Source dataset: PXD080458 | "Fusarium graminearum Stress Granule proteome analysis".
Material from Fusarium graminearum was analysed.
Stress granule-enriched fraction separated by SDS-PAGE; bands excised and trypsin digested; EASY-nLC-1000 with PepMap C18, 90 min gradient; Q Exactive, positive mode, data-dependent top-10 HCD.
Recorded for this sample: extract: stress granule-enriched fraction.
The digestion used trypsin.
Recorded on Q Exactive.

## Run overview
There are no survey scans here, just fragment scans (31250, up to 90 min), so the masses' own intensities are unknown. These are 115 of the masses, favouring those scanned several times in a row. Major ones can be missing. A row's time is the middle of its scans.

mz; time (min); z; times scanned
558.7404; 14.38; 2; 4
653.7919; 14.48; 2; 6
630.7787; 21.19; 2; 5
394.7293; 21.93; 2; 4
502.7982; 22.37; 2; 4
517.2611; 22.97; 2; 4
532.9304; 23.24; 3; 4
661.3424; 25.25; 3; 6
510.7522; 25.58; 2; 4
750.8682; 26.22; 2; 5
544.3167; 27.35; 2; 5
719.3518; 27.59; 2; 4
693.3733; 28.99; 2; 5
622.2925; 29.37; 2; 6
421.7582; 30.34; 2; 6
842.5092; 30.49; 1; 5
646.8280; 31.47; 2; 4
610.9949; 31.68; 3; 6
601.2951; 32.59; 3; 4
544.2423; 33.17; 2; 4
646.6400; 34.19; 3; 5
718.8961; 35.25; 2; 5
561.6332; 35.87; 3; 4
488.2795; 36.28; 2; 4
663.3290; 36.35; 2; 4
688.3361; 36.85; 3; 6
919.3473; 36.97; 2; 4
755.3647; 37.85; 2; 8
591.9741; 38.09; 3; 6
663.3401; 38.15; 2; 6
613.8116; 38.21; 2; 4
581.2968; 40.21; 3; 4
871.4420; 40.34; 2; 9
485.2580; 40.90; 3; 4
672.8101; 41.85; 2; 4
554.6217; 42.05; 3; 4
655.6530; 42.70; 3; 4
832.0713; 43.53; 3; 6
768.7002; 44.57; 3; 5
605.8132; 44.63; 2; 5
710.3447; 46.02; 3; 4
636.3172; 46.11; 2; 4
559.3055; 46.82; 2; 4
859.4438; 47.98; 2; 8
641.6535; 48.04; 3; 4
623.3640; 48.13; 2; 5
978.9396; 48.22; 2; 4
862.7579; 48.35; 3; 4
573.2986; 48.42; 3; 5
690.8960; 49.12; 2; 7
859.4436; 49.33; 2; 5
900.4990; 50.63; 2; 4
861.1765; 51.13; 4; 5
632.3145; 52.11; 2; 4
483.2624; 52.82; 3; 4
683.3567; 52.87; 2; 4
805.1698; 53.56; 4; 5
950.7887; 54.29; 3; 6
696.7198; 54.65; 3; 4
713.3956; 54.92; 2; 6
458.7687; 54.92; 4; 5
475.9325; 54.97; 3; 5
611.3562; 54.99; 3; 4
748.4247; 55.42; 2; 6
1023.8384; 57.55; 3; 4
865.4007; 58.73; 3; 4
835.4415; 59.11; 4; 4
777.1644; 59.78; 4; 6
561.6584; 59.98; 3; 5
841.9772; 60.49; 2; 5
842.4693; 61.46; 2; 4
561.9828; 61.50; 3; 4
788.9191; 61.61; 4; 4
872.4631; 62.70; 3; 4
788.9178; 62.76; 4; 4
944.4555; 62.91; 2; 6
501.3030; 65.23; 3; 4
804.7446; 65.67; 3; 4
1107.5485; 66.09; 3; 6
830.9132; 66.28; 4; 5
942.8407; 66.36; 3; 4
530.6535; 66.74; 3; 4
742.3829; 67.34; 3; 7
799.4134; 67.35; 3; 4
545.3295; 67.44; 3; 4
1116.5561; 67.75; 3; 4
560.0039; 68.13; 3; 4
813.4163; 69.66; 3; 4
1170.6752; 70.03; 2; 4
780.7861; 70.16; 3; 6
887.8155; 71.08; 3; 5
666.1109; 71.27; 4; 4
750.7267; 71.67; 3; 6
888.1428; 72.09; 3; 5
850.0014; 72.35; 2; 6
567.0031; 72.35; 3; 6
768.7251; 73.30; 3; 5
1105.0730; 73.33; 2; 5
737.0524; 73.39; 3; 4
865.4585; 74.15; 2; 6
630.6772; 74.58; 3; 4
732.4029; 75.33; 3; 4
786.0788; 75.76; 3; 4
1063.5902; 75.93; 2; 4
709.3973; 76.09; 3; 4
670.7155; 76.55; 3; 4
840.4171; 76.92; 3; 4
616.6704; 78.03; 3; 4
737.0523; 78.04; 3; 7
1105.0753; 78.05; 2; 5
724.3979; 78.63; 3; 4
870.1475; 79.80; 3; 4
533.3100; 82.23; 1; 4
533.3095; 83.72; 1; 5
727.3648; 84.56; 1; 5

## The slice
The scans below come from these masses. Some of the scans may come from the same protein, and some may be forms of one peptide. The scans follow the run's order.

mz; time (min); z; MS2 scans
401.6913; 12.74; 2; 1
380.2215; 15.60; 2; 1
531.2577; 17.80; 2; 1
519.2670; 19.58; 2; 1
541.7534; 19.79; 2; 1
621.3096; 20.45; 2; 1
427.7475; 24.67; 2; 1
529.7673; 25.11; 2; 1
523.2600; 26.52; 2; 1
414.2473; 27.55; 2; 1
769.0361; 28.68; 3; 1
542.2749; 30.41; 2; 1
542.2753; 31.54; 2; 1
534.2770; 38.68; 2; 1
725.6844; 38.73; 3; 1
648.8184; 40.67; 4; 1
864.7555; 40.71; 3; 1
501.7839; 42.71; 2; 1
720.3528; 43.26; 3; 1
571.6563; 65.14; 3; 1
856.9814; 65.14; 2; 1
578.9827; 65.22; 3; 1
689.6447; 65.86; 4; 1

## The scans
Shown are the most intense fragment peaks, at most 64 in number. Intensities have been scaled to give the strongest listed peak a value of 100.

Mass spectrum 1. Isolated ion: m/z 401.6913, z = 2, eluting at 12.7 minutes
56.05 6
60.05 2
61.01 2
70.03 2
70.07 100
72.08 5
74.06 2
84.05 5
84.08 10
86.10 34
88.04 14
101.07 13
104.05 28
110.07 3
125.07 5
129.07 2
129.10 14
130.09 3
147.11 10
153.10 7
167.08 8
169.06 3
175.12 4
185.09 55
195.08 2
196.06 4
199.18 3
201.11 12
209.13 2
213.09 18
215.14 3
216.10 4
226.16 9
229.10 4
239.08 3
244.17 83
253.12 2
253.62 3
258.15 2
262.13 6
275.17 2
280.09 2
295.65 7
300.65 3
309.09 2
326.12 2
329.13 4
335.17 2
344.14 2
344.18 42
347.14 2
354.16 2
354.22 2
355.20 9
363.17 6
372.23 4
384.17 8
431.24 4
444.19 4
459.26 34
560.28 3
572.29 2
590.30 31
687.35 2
Assigned peaks: 147.11 y1 +K, 244.17 y2 +P, 372.23 y3 +Q, 459.26 y4 +S, 590.30 y5 +M, 295.65 y5^2+, 687.35 y6 +P, 344.18 y6^2+, 213.09 b2 +DP, 129.10 y1-H2O, 130.09 y1-NH3, 226.16 y2-H2O, 354.22 y3-H2O, 355.20 y3-NH3, 572.29 y5-H2O, 335.17 y6-H2O^2+, 195.08 b2-H2O, 326.12 b3-H2O, 88.04 a1, 185.09 a2, 201.11 int PM-CO, 216.10 int SQ, 229.10 int PM, 329.13 int MSQ-H2O, 347.14 int MSQ, 444.19 int PMSQ, 60.05 immonium S, 70.07 immonium P, 84.05 immonium Q-NH3, 84.08 immonium K-NH3, 101.07 immonium Q, 104.05 immonium M
Top candidate: DPMSQPK
Match confidence: 99%

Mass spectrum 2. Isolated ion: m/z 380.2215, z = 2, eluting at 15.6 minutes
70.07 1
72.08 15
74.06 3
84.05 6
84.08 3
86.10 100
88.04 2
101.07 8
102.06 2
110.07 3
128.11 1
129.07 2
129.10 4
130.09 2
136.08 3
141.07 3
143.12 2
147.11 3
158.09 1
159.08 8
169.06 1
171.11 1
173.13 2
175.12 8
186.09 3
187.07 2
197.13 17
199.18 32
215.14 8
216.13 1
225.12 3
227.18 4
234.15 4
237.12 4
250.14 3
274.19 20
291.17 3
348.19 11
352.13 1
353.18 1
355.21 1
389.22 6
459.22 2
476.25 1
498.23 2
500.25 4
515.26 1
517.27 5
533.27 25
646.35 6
Assigned peaks: 147.11 y1 +K, 234.15 y2 +S, 291.17 y3 +G, 348.19 y4 +G, 476.25 y5 +Q, 533.27 y6 +G, 646.35 y7 +L, 227.18 b2 +LL, 129.10 y1-H2O, 130.09 y1-NH3, 216.13 y2-H2O, 459.22 y5-NH3, 515.26 y6-H2O, 199.18 a2, 143.12 int LG-CO, 158.09 int GQ-CO, 171.11 int LG, 186.09 int GQ, 84.05 immonium Q-NH3, 84.08 immonium K-NH3, 86.10 immonium L/I, 101.07 immonium Q
Top candidate: LLGQGGSK
Match confidence: 99%

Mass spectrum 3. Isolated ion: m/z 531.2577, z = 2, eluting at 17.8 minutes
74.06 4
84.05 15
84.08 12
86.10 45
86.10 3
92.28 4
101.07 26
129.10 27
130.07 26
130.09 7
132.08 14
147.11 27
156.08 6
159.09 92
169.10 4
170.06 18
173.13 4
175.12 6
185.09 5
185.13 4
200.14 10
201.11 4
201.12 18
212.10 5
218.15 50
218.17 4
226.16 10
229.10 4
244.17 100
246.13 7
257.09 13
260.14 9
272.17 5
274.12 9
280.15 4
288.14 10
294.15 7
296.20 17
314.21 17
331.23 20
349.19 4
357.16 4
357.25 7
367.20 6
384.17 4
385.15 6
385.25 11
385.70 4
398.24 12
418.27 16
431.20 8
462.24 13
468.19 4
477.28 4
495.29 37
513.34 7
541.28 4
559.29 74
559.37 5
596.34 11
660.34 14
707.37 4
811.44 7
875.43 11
Assigned peaks: 147.11 y1 +K, 294.15 y2 +M(ox), 462.24 y4 +PA, 559.29 y5 +P, 280.15 y5^2+, 660.34 y6 +T, 875.43 y8 +SQ, 274.12 b2 +WS, 129.10 y1-H2O, 130.09 y1-NH3, 495.29 y5-CH4SO, 596.34 y6-CH4SO, 385.70 y7-H2O^2+, 811.44 y8-CH4SO, 384.17 b3-H2O, 385.15 b3-NH3, 246.13 a2, 367.20 int TPPA, 74.06 immonium T, 84.05 immonium Q-NH3, 84.08 immonium K-NH3, 101.07 immonium Q, 159.09 immonium W
Top candidate: WSQTPPAM(ox)K
Match confidence: 99%

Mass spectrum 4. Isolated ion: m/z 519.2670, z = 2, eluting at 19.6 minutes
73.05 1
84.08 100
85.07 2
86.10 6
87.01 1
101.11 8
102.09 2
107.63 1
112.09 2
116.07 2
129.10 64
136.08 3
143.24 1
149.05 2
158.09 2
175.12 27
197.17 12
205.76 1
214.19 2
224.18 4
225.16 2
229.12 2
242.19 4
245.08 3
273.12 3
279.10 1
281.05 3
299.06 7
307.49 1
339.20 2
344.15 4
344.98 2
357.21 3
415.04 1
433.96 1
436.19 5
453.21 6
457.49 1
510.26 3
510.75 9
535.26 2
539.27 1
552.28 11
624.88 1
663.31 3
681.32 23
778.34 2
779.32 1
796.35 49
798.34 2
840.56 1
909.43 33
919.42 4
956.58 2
Assigned peaks: 175.12 y1 +R, 453.21 y3 +YD, 552.28 y4 +V, 681.32 y5 +E, 796.35 y6 +D, 909.43 y7 +L, 242.19 b2 +KL, 357.21 b3 +D, 158.09 y1-NH3, 273.12 y2-NH3, 436.19 y3-NH3, 535.26 y4-NH3, 663.31 y5-H2O, 778.34 y6-H2O, 779.32 y6-NH3, 224.18 b2-H2O, 225.16 b2-NH3, 339.20 b3-H2O, 101.11 a1, 214.19 a2, 510.26 p-H2O^2+, 510.75 p-NH3^2+, 229.12 int LD, 245.08 int DE, 279.10 int YD, 344.15 int DEV, 84.08 immonium K-NH3, 86.10 immonium L/I, 112.09 immonium R-NH3, 136.08 immonium Y
Top candidate: KLDEVYDR
Match confidence: 99%

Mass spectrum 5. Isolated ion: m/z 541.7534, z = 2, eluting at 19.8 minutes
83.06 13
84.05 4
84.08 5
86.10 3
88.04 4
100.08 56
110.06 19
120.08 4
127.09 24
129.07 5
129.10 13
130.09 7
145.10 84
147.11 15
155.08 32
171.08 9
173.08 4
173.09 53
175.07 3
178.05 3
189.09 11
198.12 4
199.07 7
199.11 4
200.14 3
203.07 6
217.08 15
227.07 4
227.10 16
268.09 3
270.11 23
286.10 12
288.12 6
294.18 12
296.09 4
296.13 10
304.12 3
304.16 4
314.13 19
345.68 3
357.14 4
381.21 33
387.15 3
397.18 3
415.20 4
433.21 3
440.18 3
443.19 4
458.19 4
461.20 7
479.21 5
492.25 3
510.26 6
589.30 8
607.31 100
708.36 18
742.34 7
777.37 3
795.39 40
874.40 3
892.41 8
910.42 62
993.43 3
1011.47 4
Assigned peaks: 147.11 y1 +K, 294.18 y2 +F, 381.21 y3 +S, 510.26 y4 +E, 607.31 y5 +P, 304.16 y5^2+, 708.36 y6 +T, 795.39 y7 +S, 910.42 y8 +D, 1011.47 y9 +T, 173.09 b2 +AT, 288.12 b3 +D, 129.10 y1-H2O, 130.09 y1-NH3, 492.25 y4-H2O, 589.30 y5-H2O, 345.68 y6-H2O^2+, 892.41 y8-H2O, 155.08 b2-H2O, 270.11 b3-H2O, 357.14 b4-H2O, 458.19 b5-H2O, 145.10 a2, 171.08 int ST-H2O, 175.07 int DS-CO, 189.09 int ST, 199.07 int TD-H2O, 199.11 int TP, 203.07 int DS, 217.08 int TD, 227.10 int PE, 286.10 int TDS-H2O, 296.13 int PES-H2O, 304.12 int TDS, 314.13 int PES, 461.20 int PESF, 84.05 immonium E-H2O, 84.08 immonium K-NH3, 88.04 immonium D, 120.08 immonium F
Top candidate: ATDSTPESFK
Match confidence: 99%

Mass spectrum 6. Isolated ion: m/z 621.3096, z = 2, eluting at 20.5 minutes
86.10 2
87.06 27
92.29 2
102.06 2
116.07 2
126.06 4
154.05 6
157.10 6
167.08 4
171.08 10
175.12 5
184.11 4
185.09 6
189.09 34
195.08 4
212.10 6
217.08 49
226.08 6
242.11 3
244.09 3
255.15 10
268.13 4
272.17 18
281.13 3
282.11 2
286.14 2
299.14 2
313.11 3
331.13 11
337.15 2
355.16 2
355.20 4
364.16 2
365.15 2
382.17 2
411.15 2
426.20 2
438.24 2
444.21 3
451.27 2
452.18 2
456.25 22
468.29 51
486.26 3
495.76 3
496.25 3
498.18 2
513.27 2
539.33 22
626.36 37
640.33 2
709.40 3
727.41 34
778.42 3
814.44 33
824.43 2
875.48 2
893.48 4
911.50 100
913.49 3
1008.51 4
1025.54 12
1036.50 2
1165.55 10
Assigned peaks: 175.12 y1 +R, 272.17 y2 +P, 468.29 y4 +PV, 539.33 y5 +A, 626.36 y6 +S, 727.41 y7 +T, 814.44 y8 +S, 911.50 y9 +P, 456.25 y9^2+, 1025.54 y10 +N, 513.27 y10^2+, 217.08 b2 +SE, 331.13 b3 +N, 255.15 y2-NH3, 451.27 y4-NH3, 709.40 y7-H2O, 355.20 y7-H2O^2+, 893.48 y9-H2O, 1008.51 y10-NH3, 313.11 b3-H2O, 411.15 b4-NH3, 498.18 b5-NH3, 189.09 a2, 157.10 int PS-CO, 167.08 int PS-H2O, 184.11 int NP-CO, 185.09 int PS, 212.10 int NP, 226.08 int EN-H2O, 244.09 int EN, 268.13 int PST-H2O, 281.13 int NPS-H2O, 286.14 int PST, 299.14 int NPS, 444.21 int PSTSA, 87.06 immonium N, 102.06 immonium E
Top candidate: SENPSTSAPVPR
Match confidence: 99%

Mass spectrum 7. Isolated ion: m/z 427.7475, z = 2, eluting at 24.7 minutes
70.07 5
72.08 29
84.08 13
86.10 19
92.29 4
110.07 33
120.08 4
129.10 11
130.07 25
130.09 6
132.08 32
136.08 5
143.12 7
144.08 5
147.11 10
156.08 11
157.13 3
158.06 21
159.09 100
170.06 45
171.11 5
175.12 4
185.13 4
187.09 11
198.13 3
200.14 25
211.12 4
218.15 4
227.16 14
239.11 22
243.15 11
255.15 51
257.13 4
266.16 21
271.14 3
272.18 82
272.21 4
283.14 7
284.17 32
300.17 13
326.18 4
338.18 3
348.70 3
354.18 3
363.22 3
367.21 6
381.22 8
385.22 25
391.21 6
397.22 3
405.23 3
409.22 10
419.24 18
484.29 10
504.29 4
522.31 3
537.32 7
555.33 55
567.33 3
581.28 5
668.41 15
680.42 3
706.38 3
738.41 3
Assigned peaks: 147.11 y1 +K, 284.17 y2 +H, 385.22 y3 +T, 484.29 y4 +V, 555.33 y5 +A, 668.41 y6 +L, 300.17 b2 +WL, 129.10 y1-H2O, 130.09 y1-NH3, 266.16 y2-H2O, 367.21 y3-H2O, 537.32 y5-H2O, 272.18 a2, 419.24 p-NH3^2+, 143.12 int AV-CO, 157.13 int LA-CO, 171.11 int AV, 185.13 int LA, 211.12 int TH-CO, 239.11 int TH, 338.18 int VTH, 409.22 int AVTH, 72.08 immonium V, 84.08 immonium K-NH3, 86.10 immonium L/I, 110.07 immonium H, 159.09 immonium W
Top candidate: WLAVTHK
Match confidence: 99%

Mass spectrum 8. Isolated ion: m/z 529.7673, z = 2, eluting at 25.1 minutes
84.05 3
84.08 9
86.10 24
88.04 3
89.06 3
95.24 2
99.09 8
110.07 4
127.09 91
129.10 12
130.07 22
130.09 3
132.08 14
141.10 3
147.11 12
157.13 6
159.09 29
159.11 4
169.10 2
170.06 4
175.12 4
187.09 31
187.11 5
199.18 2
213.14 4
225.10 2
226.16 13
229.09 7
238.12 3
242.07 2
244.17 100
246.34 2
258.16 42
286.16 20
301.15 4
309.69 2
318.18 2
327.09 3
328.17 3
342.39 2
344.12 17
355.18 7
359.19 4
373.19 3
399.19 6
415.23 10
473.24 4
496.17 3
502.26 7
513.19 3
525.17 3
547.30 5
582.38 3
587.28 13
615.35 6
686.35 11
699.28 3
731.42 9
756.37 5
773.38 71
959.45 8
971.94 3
Assigned peaks: 147.11 y1 +K, 244.17 y2 +P, 359.19 y3 +D, 473.24 y4 +N, 587.28 y5 +N, 686.35 y6 +V, 773.38 y7 +S, 959.45 y8 +W, 286.16 b2 +VW, 373.19 b3 +S, 129.10 y1-H2O, 130.09 y1-NH3, 226.16 y2-H2O, 355.18 b3-H2O, 258.16 a2, 159.11 int SV-CO, 169.10 int SV-H2O, 187.11 int SV, 229.09 int NN, 301.15 int SVN, 344.12 int NND, 84.08 immonium K-NH3, 88.04 immonium D, 159.09 immonium W
Top candidate: VWSVNNDPK
Match confidence: 99%

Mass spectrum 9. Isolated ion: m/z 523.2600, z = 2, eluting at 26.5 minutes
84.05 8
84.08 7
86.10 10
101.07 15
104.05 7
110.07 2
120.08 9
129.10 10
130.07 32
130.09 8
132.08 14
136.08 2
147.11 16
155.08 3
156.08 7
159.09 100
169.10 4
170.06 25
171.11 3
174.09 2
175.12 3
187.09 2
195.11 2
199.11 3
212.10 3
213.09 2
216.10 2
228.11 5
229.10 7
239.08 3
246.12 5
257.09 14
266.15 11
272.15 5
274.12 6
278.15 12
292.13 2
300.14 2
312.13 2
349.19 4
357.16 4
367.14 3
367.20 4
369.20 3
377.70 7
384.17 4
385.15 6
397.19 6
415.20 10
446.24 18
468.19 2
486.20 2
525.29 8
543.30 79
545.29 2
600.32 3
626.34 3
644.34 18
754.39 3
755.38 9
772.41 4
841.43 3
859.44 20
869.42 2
Compared with scan 3, this peptide measures about 16.00 Da lighter. The peaks in common include that scan's b2 and y1. Shifted by that mass, divided by the ion's charge: that scan's y2 to 278.15, y4 to 446.24, y5 to 543.30, y5^2+ to 272.15, y6 to 644.34.
Assigned peaks: 147.11 y1 +K, 278.15 y2 +M, 349.19 y3 +A, 446.24 y4 +P, 543.30 y5 +P, 272.15 y5^2+, 644.34 y6 +T, 772.41 y7 +Q, 859.44 y8 +S, 274.12 b2 +WS, 129.10 y1-H2O, 130.09 y1-NH3, 626.34 y6-H2O, 754.39 y7-H2O, 755.38 y7-NH3, 377.70 y7-H2O^2+, 841.43 y8-H2O, 384.17 b3-H2O, 385.15 b3-NH3, 486.20 b4-NH3, 246.12 a2, 169.10 int PA, 171.11 int TP-CO, 195.11 int PP, 199.11 int TP, 216.10 int SQ, 266.15 int PPA, 300.14 int PAM, 367.20 int TPPA, 397.19 int PPAM, 84.05 immonium Q-NH3, 84.08 immonium K-NH3, 101.07 immonium Q, 104.05 immonium M, 159.09 immonium W
Top candidate: WSQTPPAMK
Match confidence: 99%

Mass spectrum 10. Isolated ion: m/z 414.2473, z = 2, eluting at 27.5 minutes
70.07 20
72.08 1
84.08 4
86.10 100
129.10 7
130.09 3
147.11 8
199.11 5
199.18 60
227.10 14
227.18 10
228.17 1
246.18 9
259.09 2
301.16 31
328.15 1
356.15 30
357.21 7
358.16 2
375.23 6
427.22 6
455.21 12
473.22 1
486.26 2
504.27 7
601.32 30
Assigned peaks: 147.11 y1 +K, 246.18 y2 +V, 375.23 y3 +E, 504.27 y4 +E, 601.32 y5 +P, 301.16 y5^2+, 227.18 b2 +LL, 129.10 y1-H2O, 130.09 y1-NH3, 357.21 y3-H2O, 486.26 y4-H2O, 199.18 a2, 199.11 int PE-CO, 227.10 int PE, 259.09 int EE, 356.15 int PEE, 358.16 int EEV, 455.21 int PEEV, 70.07 immonium P, 72.08 immonium V, 84.08 immonium K-NH3, 86.10 immonium L/I
Top candidate: LLPEEVK
Match confidence: 99%

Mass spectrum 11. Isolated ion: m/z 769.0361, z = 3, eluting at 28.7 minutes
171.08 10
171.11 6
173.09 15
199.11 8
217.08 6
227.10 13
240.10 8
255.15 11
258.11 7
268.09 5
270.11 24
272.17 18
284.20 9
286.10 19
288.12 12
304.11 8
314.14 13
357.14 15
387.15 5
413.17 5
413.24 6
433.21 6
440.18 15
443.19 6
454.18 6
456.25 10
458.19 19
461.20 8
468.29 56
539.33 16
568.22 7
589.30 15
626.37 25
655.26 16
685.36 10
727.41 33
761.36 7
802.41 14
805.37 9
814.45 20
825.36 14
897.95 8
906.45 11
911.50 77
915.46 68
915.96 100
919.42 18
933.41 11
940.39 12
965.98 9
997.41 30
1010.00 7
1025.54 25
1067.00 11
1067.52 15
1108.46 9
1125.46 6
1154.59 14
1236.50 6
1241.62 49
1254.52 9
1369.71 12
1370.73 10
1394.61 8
Against scan 6, the neutral mass is about 1063.48 Da heavier. Recurring here: scan 6's y4, y5, y6, y7, y8, y9, y9^2+ and y10. Moved by the same mass: scan 6's b3 to 1394.61 (b13 here).
Assigned peaks: 272.17 y2 +PR, 468.29 y4 +PV, 539.33 y5 +A, 626.37 y6 +S, 727.41 y7 +T, 814.45 y8 +S, 911.50 y9 +P, 456.25 y9^2+, 1025.54 y10 +N, 1154.59 y11 +E, 1241.62 y12 +S, 1369.71 y13 +K, 685.36 y13^2+, 802.41 y15^2+ +SF, 915.46 y17^2+ +PE, 965.98 y18^2+ +T, 173.09 b2 +AT, 288.12 b3 +D, 1394.61 b13, 919.42 b18^2+, 255.15 y2-NH3, 906.45 y17-H2O^2+, 270.11 b3-H2O, 357.14 b4-H2O, 458.19 b5-H2O, 171.11 int TP-CO, 199.11 int TP, 217.08 int TD, 227.10 int PE, 286.10 int TDS-H2O, 304.11 int TDS, 314.14 int PES, 461.20 int PESF, 589.30 int PESFK, 915.96 y17^2+ 13C
Top candidate: ATDSTPESFKSENPSTSAPVPR
Match confidence: 99%

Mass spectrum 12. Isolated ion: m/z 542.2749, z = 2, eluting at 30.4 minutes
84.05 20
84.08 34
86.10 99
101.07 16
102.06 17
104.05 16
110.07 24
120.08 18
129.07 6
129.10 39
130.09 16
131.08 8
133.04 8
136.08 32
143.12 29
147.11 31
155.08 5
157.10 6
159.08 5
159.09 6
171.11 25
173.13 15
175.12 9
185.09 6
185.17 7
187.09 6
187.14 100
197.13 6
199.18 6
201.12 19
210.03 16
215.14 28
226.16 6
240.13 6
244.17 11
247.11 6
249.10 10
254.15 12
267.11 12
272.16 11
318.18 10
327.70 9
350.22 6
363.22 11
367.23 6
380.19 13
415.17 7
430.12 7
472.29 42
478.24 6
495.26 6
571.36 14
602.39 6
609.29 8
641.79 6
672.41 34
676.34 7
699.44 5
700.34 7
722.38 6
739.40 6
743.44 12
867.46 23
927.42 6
Assigned peaks: 147.11 y1 +K, 609.29 y5, 722.38 y6 +I, 129.10 y1-H2O, 130.09 y1-NH3, 185.09 b2-CH4SO, 84.05 immonium E-H2O, 84.08 immonium K-NH3, 86.10 immonium L/I, 102.06 immonium E, 104.05 immonium M
Top candidate: M(ox)TLIMETTK
Match confidence: 90%

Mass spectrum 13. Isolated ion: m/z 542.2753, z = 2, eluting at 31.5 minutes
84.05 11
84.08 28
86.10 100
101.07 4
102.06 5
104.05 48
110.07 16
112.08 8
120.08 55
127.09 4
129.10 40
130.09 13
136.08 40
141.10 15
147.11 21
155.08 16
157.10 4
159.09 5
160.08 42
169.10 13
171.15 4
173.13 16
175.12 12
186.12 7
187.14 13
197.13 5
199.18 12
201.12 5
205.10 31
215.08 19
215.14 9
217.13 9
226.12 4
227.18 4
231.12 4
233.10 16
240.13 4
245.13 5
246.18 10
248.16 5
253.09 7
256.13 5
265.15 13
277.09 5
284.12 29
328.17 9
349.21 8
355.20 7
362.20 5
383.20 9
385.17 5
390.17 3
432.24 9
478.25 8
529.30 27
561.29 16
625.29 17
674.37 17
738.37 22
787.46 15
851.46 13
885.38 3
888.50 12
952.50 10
Assigned peaks: 147.11 y1 +K, 248.16 y2 +T, 349.21 y3 +T, 478.25 y4 +E, 625.29 y5 +M(ox), 738.37 y6 +I, 851.46 y7 +L, 952.50 y8 +T, 233.10 b2 +MT, 129.10 y1-H2O, 130.09 y1-NH3, 561.29 y5-CH4SO, 674.37 y6-CH4SO, 787.46 y7-CH4SO, 888.50 y8-CH4SO, 215.08 b2-H2O, 328.17 b3-H2O, 205.10 a2, 390.17 int IM(ox)E, 84.05 immonium E-H2O, 84.08 immonium K-NH3, 86.10 immonium L/I, 102.06 immonium E, 104.05 immonium M
Top candidate: MTLIM(ox)ETTK
Match confidence: 99%

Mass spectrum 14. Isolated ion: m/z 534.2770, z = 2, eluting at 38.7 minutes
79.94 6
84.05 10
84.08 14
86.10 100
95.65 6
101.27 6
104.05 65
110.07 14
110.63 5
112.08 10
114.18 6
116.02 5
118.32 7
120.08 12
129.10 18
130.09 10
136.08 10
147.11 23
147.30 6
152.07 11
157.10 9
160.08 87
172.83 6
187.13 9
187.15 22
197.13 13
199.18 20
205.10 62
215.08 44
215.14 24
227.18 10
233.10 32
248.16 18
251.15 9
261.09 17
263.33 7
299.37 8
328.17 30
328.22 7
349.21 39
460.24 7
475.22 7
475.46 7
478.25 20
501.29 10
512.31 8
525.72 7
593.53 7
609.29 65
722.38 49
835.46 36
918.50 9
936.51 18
Compared with scan 12, this peptide measures about 16.00 Da lighter. Recurring here: that scan's y1, y5 and y6.
Assigned peaks: 147.11 y1 +K, 248.16 y2 +T, 349.21 y3 +T, 478.25 y4 +E, 609.29 y5 +M, 722.38 y6 +I, 835.46 y7 +L, 936.51 y8 +T, 233.10 b2 +MT, 129.10 y1-H2O, 130.09 y1-NH3, 460.24 y4-H2O, 918.50 y8-H2O, 215.08 b2-H2O, 328.17 b3-H2O, 205.10 a2, 187.15 int TL-CO, 197.13 int TL-H2O, 199.18 int LI-CO, 215.14 int TL, 227.18 int LI, 261.09 int ME, 328.22 int TLI, 475.22 int IMET, 84.05 immonium E-H2O, 84.08 immonium K-NH3, 86.10 immonium L/I, 104.05 immonium M
Top candidate: MTLIMETTK
Match confidence: 99%

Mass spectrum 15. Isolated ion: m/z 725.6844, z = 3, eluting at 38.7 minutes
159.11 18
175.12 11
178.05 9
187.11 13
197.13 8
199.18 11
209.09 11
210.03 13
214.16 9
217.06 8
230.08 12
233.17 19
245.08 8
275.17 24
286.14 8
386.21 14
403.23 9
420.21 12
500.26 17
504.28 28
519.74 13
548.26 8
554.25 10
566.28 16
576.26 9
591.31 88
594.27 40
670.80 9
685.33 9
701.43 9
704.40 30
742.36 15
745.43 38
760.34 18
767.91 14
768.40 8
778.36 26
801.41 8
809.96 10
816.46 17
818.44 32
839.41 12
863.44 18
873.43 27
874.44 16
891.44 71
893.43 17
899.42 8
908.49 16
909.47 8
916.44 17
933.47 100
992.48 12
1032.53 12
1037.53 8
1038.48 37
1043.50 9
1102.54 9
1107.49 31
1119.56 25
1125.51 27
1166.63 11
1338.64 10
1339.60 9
Assigned peaks: 275.17 y3 +GAK, 403.23 y4 +Q, 504.28 y5 +T, 591.31 y6 +S, 704.40 y7 +L, 818.44 y8 +N, 933.47 y9 +D, 1032.53 y10 +V, 1119.56 y11 +S, 386.21 y4-NH3, 801.41 y8-NH3, 916.44 y9-NH3, 1102.54 y11-NH3, 209.09 b2-H2O, 594.27 b5-H2O, 778.36 b7-H2O, 891.44 b8-H2O, 992.48 b9-CH4SO, 1038.48 b9-H2O, 519.74 b9-H2O^2+, 1125.51 b10-H2O, 1339.60 b12-H2O, 159.11 int SV-CO, 187.11 int SV, 230.08 int DN
Top candidate: EPFTHPSLM(ox)SVDNLSTQGAK
Match confidence: 90%

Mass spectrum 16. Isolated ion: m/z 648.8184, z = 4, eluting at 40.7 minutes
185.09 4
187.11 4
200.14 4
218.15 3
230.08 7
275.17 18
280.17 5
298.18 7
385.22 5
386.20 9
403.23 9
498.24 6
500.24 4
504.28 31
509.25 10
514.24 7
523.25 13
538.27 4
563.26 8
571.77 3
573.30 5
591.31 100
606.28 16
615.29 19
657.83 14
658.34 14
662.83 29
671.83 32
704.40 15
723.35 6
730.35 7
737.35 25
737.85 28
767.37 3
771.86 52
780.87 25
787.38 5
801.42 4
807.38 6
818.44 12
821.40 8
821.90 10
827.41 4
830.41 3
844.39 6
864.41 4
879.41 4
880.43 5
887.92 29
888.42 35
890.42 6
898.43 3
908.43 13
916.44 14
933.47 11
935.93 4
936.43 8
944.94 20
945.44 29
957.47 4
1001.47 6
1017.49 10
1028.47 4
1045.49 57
Against scan 15, this peptide measures about 417.21 Da heavier. Recurring here: scan 15's y3, y4, y5, y6, y7, y8 and y9.
Assigned peaks: 218.15 y2 +AK, 275.17 y3 +G, 403.23 y4 +Q, 504.28 y5 +T, 591.31 y6 +S, 704.40 y7 +L, 818.44 y8 +N, 933.47 y9 +D, 563.26 b4, 807.38 b6 +PF, 908.43 b7 +T, 1045.49 b8 +H, 523.25 b8^2+, 571.77 b9^2+ +P, 615.29 b10^2+ +S, 671.83 b11^2+ +L, 737.35 b12^2+ +M, 780.87 b13^2+ +S, 830.41 b14^2+ +V, 887.92 b15^2+ +D, 944.94 b16^2+ +N, 200.14 y2-H2O, 385.22 y4-H2O, 386.20 y4-NH3, 573.30 y6-H2O, 801.42 y8-NH3, 916.44 y9-NH3, 890.42 b7-H2O, 1028.47 b8-NH3, 514.24 b8-H2O^2+, 606.28 b10-H2O^2+, 662.83 b11-H2O^2+, 771.86 b13-H2O^2+, 821.40 b14-H2O^2+, 879.41 b15-NH3^2+, 935.93 b16-H2O^2+, 936.43 b16-NH3^2+, 1017.49 a8, 185.09 int PS, 187.11 int SV, 230.08 int DN, 280.17 int PSL-H2O, 298.18 int PSL, 737.85 b12^2+ 13C, 821.90 b14-H2O^2+ 13C, 888.42 b15^2+ 13C, 945.44 b16^2+ 13C
Top candidate: YNREPFTHPSLMSVDNLSTQGAK
Match confidence: 99%

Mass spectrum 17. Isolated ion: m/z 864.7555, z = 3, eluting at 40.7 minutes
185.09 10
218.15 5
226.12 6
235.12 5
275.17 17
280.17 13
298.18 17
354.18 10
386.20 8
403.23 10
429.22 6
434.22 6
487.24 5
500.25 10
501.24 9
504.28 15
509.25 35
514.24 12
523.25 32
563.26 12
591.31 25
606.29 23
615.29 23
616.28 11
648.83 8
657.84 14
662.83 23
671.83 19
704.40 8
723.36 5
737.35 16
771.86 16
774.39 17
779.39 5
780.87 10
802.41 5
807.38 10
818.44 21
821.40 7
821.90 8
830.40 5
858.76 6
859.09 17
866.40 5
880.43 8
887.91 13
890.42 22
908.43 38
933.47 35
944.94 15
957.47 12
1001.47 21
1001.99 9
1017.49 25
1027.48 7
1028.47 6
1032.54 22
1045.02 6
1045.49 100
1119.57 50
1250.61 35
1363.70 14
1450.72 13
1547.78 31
The same neutral mass as scan 16, in a different charge state and at about the same time. Shared peaks include scan 16's y2, y3, y4, y5, y6, y7, y8 and y9.
Assigned peaks: 218.15 y2 +AK, 275.17 y3 +G, 403.23 y4 +Q, 504.28 y5 +T, 591.31 y6 +S, 704.40 y7 +L, 818.44 y8 +N, 933.47 y9 +D, 1032.54 y10 +V, 1119.57 y11 +S, 1250.61 y12 +M, 1363.70 y13 +L, 1450.72 y14 +S, 1547.78 y15 +P, 774.39 y15^2+, 434.22 b3 +YNR, 563.26 b4 +E, 807.38 b6 +PF, 908.43 b7 +T, 1045.49 b8 +H, 523.25 b8^2+, 615.29 b10^2+ +PS, 671.83 b11^2+ +L, 737.35 b12^2+ +M, 780.87 b13^2+ +S, 830.40 b14^2+ +V, 887.91 b15^2+ +D, 944.94 b16^2+ +N, 386.20 y4-NH3, 890.42 b7-H2O, 1027.48 b8-H2O, 514.24 b8-H2O^2+, 606.29 b10-H2O^2+, 662.83 b11-H2O^2+, 771.86 b13-H2O^2+, 821.40 b14-H2O^2+, 779.39 a6, 880.43 a7, 1017.49 a8, 858.76 p-H2O^3+, 859.09 p-NH3^3+, 185.09 int PS, 235.12 int HP, 280.17 int PSL-H2O, 298.18 int PSL, 429.22 int PSLM, 821.90 b14-H2O^2+ 13C
Top candidate: YNREPFTHPSLMSVDNLSTQGAK
Match confidence: 99%

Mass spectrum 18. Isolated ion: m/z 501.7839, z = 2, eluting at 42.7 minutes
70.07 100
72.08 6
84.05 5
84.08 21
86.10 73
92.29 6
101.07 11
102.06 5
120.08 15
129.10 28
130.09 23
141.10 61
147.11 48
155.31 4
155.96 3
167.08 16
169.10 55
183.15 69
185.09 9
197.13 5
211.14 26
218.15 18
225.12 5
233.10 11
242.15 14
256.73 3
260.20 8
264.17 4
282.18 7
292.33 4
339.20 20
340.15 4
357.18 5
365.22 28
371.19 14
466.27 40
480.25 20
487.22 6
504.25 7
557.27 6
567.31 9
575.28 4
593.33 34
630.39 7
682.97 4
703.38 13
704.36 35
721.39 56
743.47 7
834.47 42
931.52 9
Assigned peaks: 147.11 y1 +K, 218.15 y2 +A, 365.22 y3 +F, 480.25 y4 +D, 593.33 y5 +L, 721.39 y6 +Q, 834.47 y7 +I, 931.52 y8 +P, 466.27 y8^2+, 169.10 b2 +AP, 282.18 b3 +I, 129.10 y1-H2O, 130.09 y1-NH3, 703.38 y6-H2O, 704.36 y6-NH3, 264.17 b3-H2O, 141.10 a2, 183.15 int PI-CO, 211.14 int PI, 242.15 int IQ, 339.20 int PIQ, 357.18 int QLD, 504.25 int QLDF, 567.31 int PIQLD, 70.07 immonium P, 84.05 immonium Q-NH3, 84.08 immonium K-NH3, 86.10 immonium L/I, 101.07 immonium Q, 120.08 immonium F
Top candidate: APIQLDFAK
Match confidence: 99%

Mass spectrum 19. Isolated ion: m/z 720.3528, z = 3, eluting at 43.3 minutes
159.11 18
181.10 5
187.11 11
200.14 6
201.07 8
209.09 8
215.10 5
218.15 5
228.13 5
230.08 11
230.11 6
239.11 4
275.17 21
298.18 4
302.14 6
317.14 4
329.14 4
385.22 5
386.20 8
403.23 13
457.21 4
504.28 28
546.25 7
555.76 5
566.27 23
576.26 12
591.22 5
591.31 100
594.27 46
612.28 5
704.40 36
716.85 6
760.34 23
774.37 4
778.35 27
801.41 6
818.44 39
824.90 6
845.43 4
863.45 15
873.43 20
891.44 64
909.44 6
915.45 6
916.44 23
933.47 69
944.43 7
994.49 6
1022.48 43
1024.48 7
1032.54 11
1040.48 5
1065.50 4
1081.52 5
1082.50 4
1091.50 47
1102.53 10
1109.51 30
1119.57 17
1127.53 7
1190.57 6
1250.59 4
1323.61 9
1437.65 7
Against scan 15, the neutral mass is about 15.99 Da lighter. Shared peaks include scan 15's y4, y5, y6, y7, y8, y9, y10 and y11.
Assigned peaks: 218.15 y2 +AK, 275.17 y3 +G, 403.23 y4 +Q, 504.28 y5 +T, 591.31 y6 +S, 704.40 y7 +L, 818.44 y8 +N, 933.47 y9 +D, 1032.54 y10 +V, 1119.57 y11 +S, 612.28 b5, 909.44 b8 +PSL, 1040.48 b9 +M, 1127.53 b10 +S, 200.14 y2-H2O, 385.22 y4-H2O, 386.20 y4-NH3, 801.41 y8-NH3, 915.45 y9-H2O, 916.44 y9-NH3, 1102.53 y11-NH3, 716.85 y14-H2O^2+, 209.09 b2-H2O, 457.21 b4-H2O, 594.27 b5-H2O, 778.35 b7-H2O, 891.44 b8-H2O, 1022.48 b9-H2O, 1109.51 b10-H2O, 1323.61 b12-H2O, 1437.65 b13-H2O, 159.11 int SV-CO, 187.11 int SV, 215.10 int VD, 228.13 int NL, 230.08 int DN, 230.11 int TQ, 239.11 int TH, 298.18 int PSL, 302.14 int SVD, 317.14 int STQ, 329.14 int VDN
Top candidate: EPFTHPSLMSVDNLSTQGAK
Match confidence: 99%

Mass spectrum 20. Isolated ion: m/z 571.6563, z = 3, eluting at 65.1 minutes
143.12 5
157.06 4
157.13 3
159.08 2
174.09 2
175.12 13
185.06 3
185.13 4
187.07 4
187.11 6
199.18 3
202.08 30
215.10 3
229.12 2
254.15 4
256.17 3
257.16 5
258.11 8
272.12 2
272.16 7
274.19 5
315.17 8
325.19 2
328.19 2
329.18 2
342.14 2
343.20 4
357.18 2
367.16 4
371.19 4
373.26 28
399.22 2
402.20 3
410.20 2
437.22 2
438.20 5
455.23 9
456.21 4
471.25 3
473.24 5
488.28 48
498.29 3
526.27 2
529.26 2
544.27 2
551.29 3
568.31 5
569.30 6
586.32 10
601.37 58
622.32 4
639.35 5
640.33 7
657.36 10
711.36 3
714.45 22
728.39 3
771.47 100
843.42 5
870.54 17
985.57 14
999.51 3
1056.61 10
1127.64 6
Assigned peaks: 175.12 y1 +R, 274.19 y2 +V, 373.26 y3 +V, 488.28 y4 +D, 601.37 y5 +I, 714.45 y6 +L, 771.47 y7 +G, 870.54 y8 +V, 985.57 y9 +D, 1056.61 y10 +A, 1127.64 y11 +A, 202.08 b2 +SN, 315.17 b3 +L, 402.20 b4 +S, 473.24 b5 +A, 586.32 b6 +L, 657.36 b7 +A, 728.39 b8 +A, 843.42 b9 +D, 999.51 b11 +VG, 257.16 y2-NH3, 185.06 b2-NH3, 455.23 b5-H2O, 456.21 b5-NH3, 568.31 b6-H2O, 569.30 b6-NH3, 639.35 b7-H2O, 640.33 b7-NH3, 711.36 b8-NH3, 174.09 a2, 157.13 int AL-CO, 159.08 int SA, 185.13 int AL, 187.07 int AD, 187.11 int DV-CO, 215.10 int DV, 229.12 int ID, 254.15 int LSA-H2O, 256.17 int ALA, 258.11 int AAD, 272.12 int DVG, 272.16 int LSA, 328.19 int IDV, 343.20 int SALA, 357.18 int AADV, 371.19 int LAAD, 399.22 int GLID
Top candidate: SNLSALAADVGLIDVVR
Match confidence: 99%

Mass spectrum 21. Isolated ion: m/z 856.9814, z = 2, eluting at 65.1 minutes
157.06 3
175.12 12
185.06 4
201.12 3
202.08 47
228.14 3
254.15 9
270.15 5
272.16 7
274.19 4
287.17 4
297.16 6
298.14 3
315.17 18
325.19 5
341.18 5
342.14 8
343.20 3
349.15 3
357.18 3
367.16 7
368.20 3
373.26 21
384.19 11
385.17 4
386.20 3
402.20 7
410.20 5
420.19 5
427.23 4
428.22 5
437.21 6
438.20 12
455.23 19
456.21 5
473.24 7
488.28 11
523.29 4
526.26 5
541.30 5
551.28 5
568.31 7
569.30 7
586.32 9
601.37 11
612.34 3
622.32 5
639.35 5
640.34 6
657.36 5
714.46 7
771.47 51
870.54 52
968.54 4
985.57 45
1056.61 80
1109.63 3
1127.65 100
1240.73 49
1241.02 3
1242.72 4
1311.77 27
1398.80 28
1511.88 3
The same neutral mass as scan 20, at another charge and at about the same time. Shared peaks include scan 20's y4, y5, y6, y7, y8, y9, y10 and y11.
Assigned peaks: 175.12 y1 +R, 274.19 y2 +V, 373.26 y3 +V, 488.28 y4 +D, 601.37 y5 +I, 714.46 y6 +L, 771.47 y7 +G, 870.54 y8 +V, 985.57 y9 +D, 1056.61 y10 +A, 1127.65 y11 +A, 1240.73 y12 +L, 1311.77 y13 +A, 1398.80 y14 +S, 1511.88 y15 +L, 202.08 b2 +SN, 315.17 b3 +L, 402.20 b4 +S, 473.24 b5 +A, 586.32 b6 +L, 657.36 b7 +A, 968.54 y9-NH3, 1109.63 y11-H2O, 185.06 b2-NH3, 297.16 b3-H2O, 298.14 b3-NH3, 384.19 b4-H2O, 385.17 b4-NH3, 455.23 b5-H2O, 456.21 b5-NH3, 568.31 b6-H2O, 569.30 b6-NH3, 639.35 b7-H2O, 640.34 b7-NH3, 287.17 a3, 201.12 int LS, 228.14 int NL, 254.15 int LSA-H2O, 272.16 int LSA, 343.20 int SALA, 357.18 int AADV, 386.20 int NLSA
Top candidate: SNLSALAADVGLIDVVR
Match confidence: 99%

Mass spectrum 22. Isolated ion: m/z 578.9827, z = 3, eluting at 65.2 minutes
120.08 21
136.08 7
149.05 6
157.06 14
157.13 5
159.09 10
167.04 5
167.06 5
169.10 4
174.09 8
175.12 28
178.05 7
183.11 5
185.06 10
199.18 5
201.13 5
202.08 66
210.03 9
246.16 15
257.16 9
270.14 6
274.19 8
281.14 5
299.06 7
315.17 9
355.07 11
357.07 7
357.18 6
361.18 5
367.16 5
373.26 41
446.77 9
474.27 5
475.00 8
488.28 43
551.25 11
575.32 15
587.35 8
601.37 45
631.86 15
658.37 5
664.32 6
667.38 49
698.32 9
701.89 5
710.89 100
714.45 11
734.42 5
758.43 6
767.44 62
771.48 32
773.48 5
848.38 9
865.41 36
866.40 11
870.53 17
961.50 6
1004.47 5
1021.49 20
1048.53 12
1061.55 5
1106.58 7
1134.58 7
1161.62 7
Against scan 21, this peptide measures about 21.98 Da heavier. Shared peaks include scan 21's b3, y1, y2, y3, y4, y5, y6 and y7.
Assigned peaks: 175.12 y1 +R, 274.19 y2 +V, 373.26 y3 +V, 488.28 y4 +D, 601.37 y5 +I, 714.45 y6 +L, 771.48 y7 +G, 575.32 y11^2+, 631.86 y12^2+ +L, 667.38 y13^2+ +A, 710.89 y14^2+ +S, 767.44 y15^2+ +L, 202.08 b2 +SN, 315.17 b3 +L, 865.41 b9, 1021.49 b11 +VG, 1134.58 b12 +L, 257.16 y2-NH3, 1061.55 y10-NH3, 658.37 y13-H2O^2+, 701.89 y14-H2O^2+, 758.43 y15-H2O^2+, 185.06 b2-NH3, 848.38 b9-NH3, 1004.47 b11-NH3, 174.09 a2, 1106.58 a12
Top candidate: SNLSALAADVGLIDVVR + a sodium ion in place of a proton (+21.982 Da) (site open)
Match confidence: 90%

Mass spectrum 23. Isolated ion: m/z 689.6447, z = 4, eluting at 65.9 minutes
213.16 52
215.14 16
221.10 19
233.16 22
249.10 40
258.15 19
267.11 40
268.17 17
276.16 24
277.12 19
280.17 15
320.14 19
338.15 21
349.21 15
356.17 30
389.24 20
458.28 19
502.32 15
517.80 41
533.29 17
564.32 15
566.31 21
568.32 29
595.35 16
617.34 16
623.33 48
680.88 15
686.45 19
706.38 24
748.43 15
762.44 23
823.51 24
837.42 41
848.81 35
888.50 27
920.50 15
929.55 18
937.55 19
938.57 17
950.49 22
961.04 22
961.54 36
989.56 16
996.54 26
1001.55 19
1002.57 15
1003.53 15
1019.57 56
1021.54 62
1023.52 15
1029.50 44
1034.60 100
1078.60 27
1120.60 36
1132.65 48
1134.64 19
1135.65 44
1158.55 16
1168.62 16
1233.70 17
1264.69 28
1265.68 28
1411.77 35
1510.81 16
Assigned peaks: 276.16 y2 +EK, 389.24 y3 +L, 502.32 y4 +L, 686.45 y6 +AL, 823.51 y7 +H, 937.55 y8 +N, 1034.60 y9 +P, 517.80 y9^2+, 1135.65 y10 +T, 568.32 y10^2+, 1264.69 y11 +E, 1411.77 y12 +F, 706.38 y12^2+, 961.04 y17^2+, 213.16 b2 +VI, 1132.65 b11, 258.15 y2-H2O, 268.17 int IGP, 356.17 int AFH, 533.29 int PNHAL, 566.31 int PIAFH, 961.54 y17^2+ 13C
Top candidate: VIGPIAFHPISVIFETPNHALLLEK
Match confidence: 98%

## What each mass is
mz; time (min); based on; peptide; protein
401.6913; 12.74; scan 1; DPMSQPK; RNase III domain-containing protein (A0A4E9DWP1)
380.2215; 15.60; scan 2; LLGQGGSK; RNase III domain-containing protein (A0A4E9DWP1)
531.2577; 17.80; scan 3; WSQTPPAM(ox)K; RNase III domain-containing protein (A0A4E9DWP1)
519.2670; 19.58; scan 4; KLDEVYDR; RNase III domain-containing protein (A0A4E9DWP1)
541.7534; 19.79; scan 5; ATDSTPESFK; RNase III domain-containing protein (A0A4E9DWP1)
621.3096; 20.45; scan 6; SENPSTSAPVPR; RNase III domain-containing protein (A0A4E9DWP1)
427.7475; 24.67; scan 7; WLAVTHK; RNase III domain-containing protein (A0A4E9DWP1)
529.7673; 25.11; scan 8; VWSVNNDPK; RNase III domain-containing protein (A0A4E9DWP1)
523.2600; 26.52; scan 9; WSQTPPAMK; RNase III domain-containing protein (A0A4E9DWP1)
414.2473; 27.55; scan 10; LLPEEVK; RNase III domain-containing protein (A0A4E9DWP1)
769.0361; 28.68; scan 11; ATDSTPESFKSENPSTSAPVPR; RNase III domain-containing protein (A0A4E9DWP1)
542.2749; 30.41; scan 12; M(ox)TLIMETTK; RNase III domain-containing protein (A0A4E9DWP1)
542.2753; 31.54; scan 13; MTLIM(ox)ETTK; RNase III domain-containing protein (A0A4E9DWP1)
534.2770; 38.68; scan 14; MTLIMETTK; RNase III domain-containing protein (A0A4E9DWP1)
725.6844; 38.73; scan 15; EPFTHPSLM(ox)SVDNLSTQGAK; RNase III domain-containing protein (A0A4E9DWP1)
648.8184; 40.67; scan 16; YNREPFTHPSLMSVDNLSTQGAK; RNase III domain-containing protein (A0A4E9DWP1)
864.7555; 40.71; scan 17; YNREPFTHPSLMSVDNLSTQGAK; RNase III domain-containing protein (A0A4E9DWP1)
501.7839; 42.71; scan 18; APIQLDFAK; RNase III domain-containing protein (A0A4E9DWP1)
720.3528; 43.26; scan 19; EPFTHPSLMSVDNLSTQGAK; RNase III domain-containing protein (A0A4E9DWP1)
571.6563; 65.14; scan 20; SNLSALAADVGLIDVVR; RNase III domain-containing protein (A0A4E9DWP1)
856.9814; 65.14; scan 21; SNLSALAADVGLIDVVR; RNase III domain-containing protein (A0A4E9DWP1)
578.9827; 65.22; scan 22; SNLSALAADVGLIDVVR and a sodium ion in place of a proton (+21.982 Da), position not fixed by the fragments; RNase III domain-containing protein (A0A4E9DWP1)
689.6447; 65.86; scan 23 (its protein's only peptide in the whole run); VIGPIAFHPISVIFETPNHALLLEK; Alcohol dehydrogenase (A0A4E9DKR2) (rests on one peptide)

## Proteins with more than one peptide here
- Scans 1, 2, 3, 4, 5, 6, 7, 8, 9, 10, 11, 12, 13, 14, 15, 16, 17, 18, 19, 20, 21 and 22: 15 peptides of RNase III domain-containing protein (FUG_LOCUS237203, A0A4E9DWP1, Gibberella zeae). These scans cover residues 49-88, 94-132, 151-159, 165-171, 175-197 and 203-219 of its 272 residues.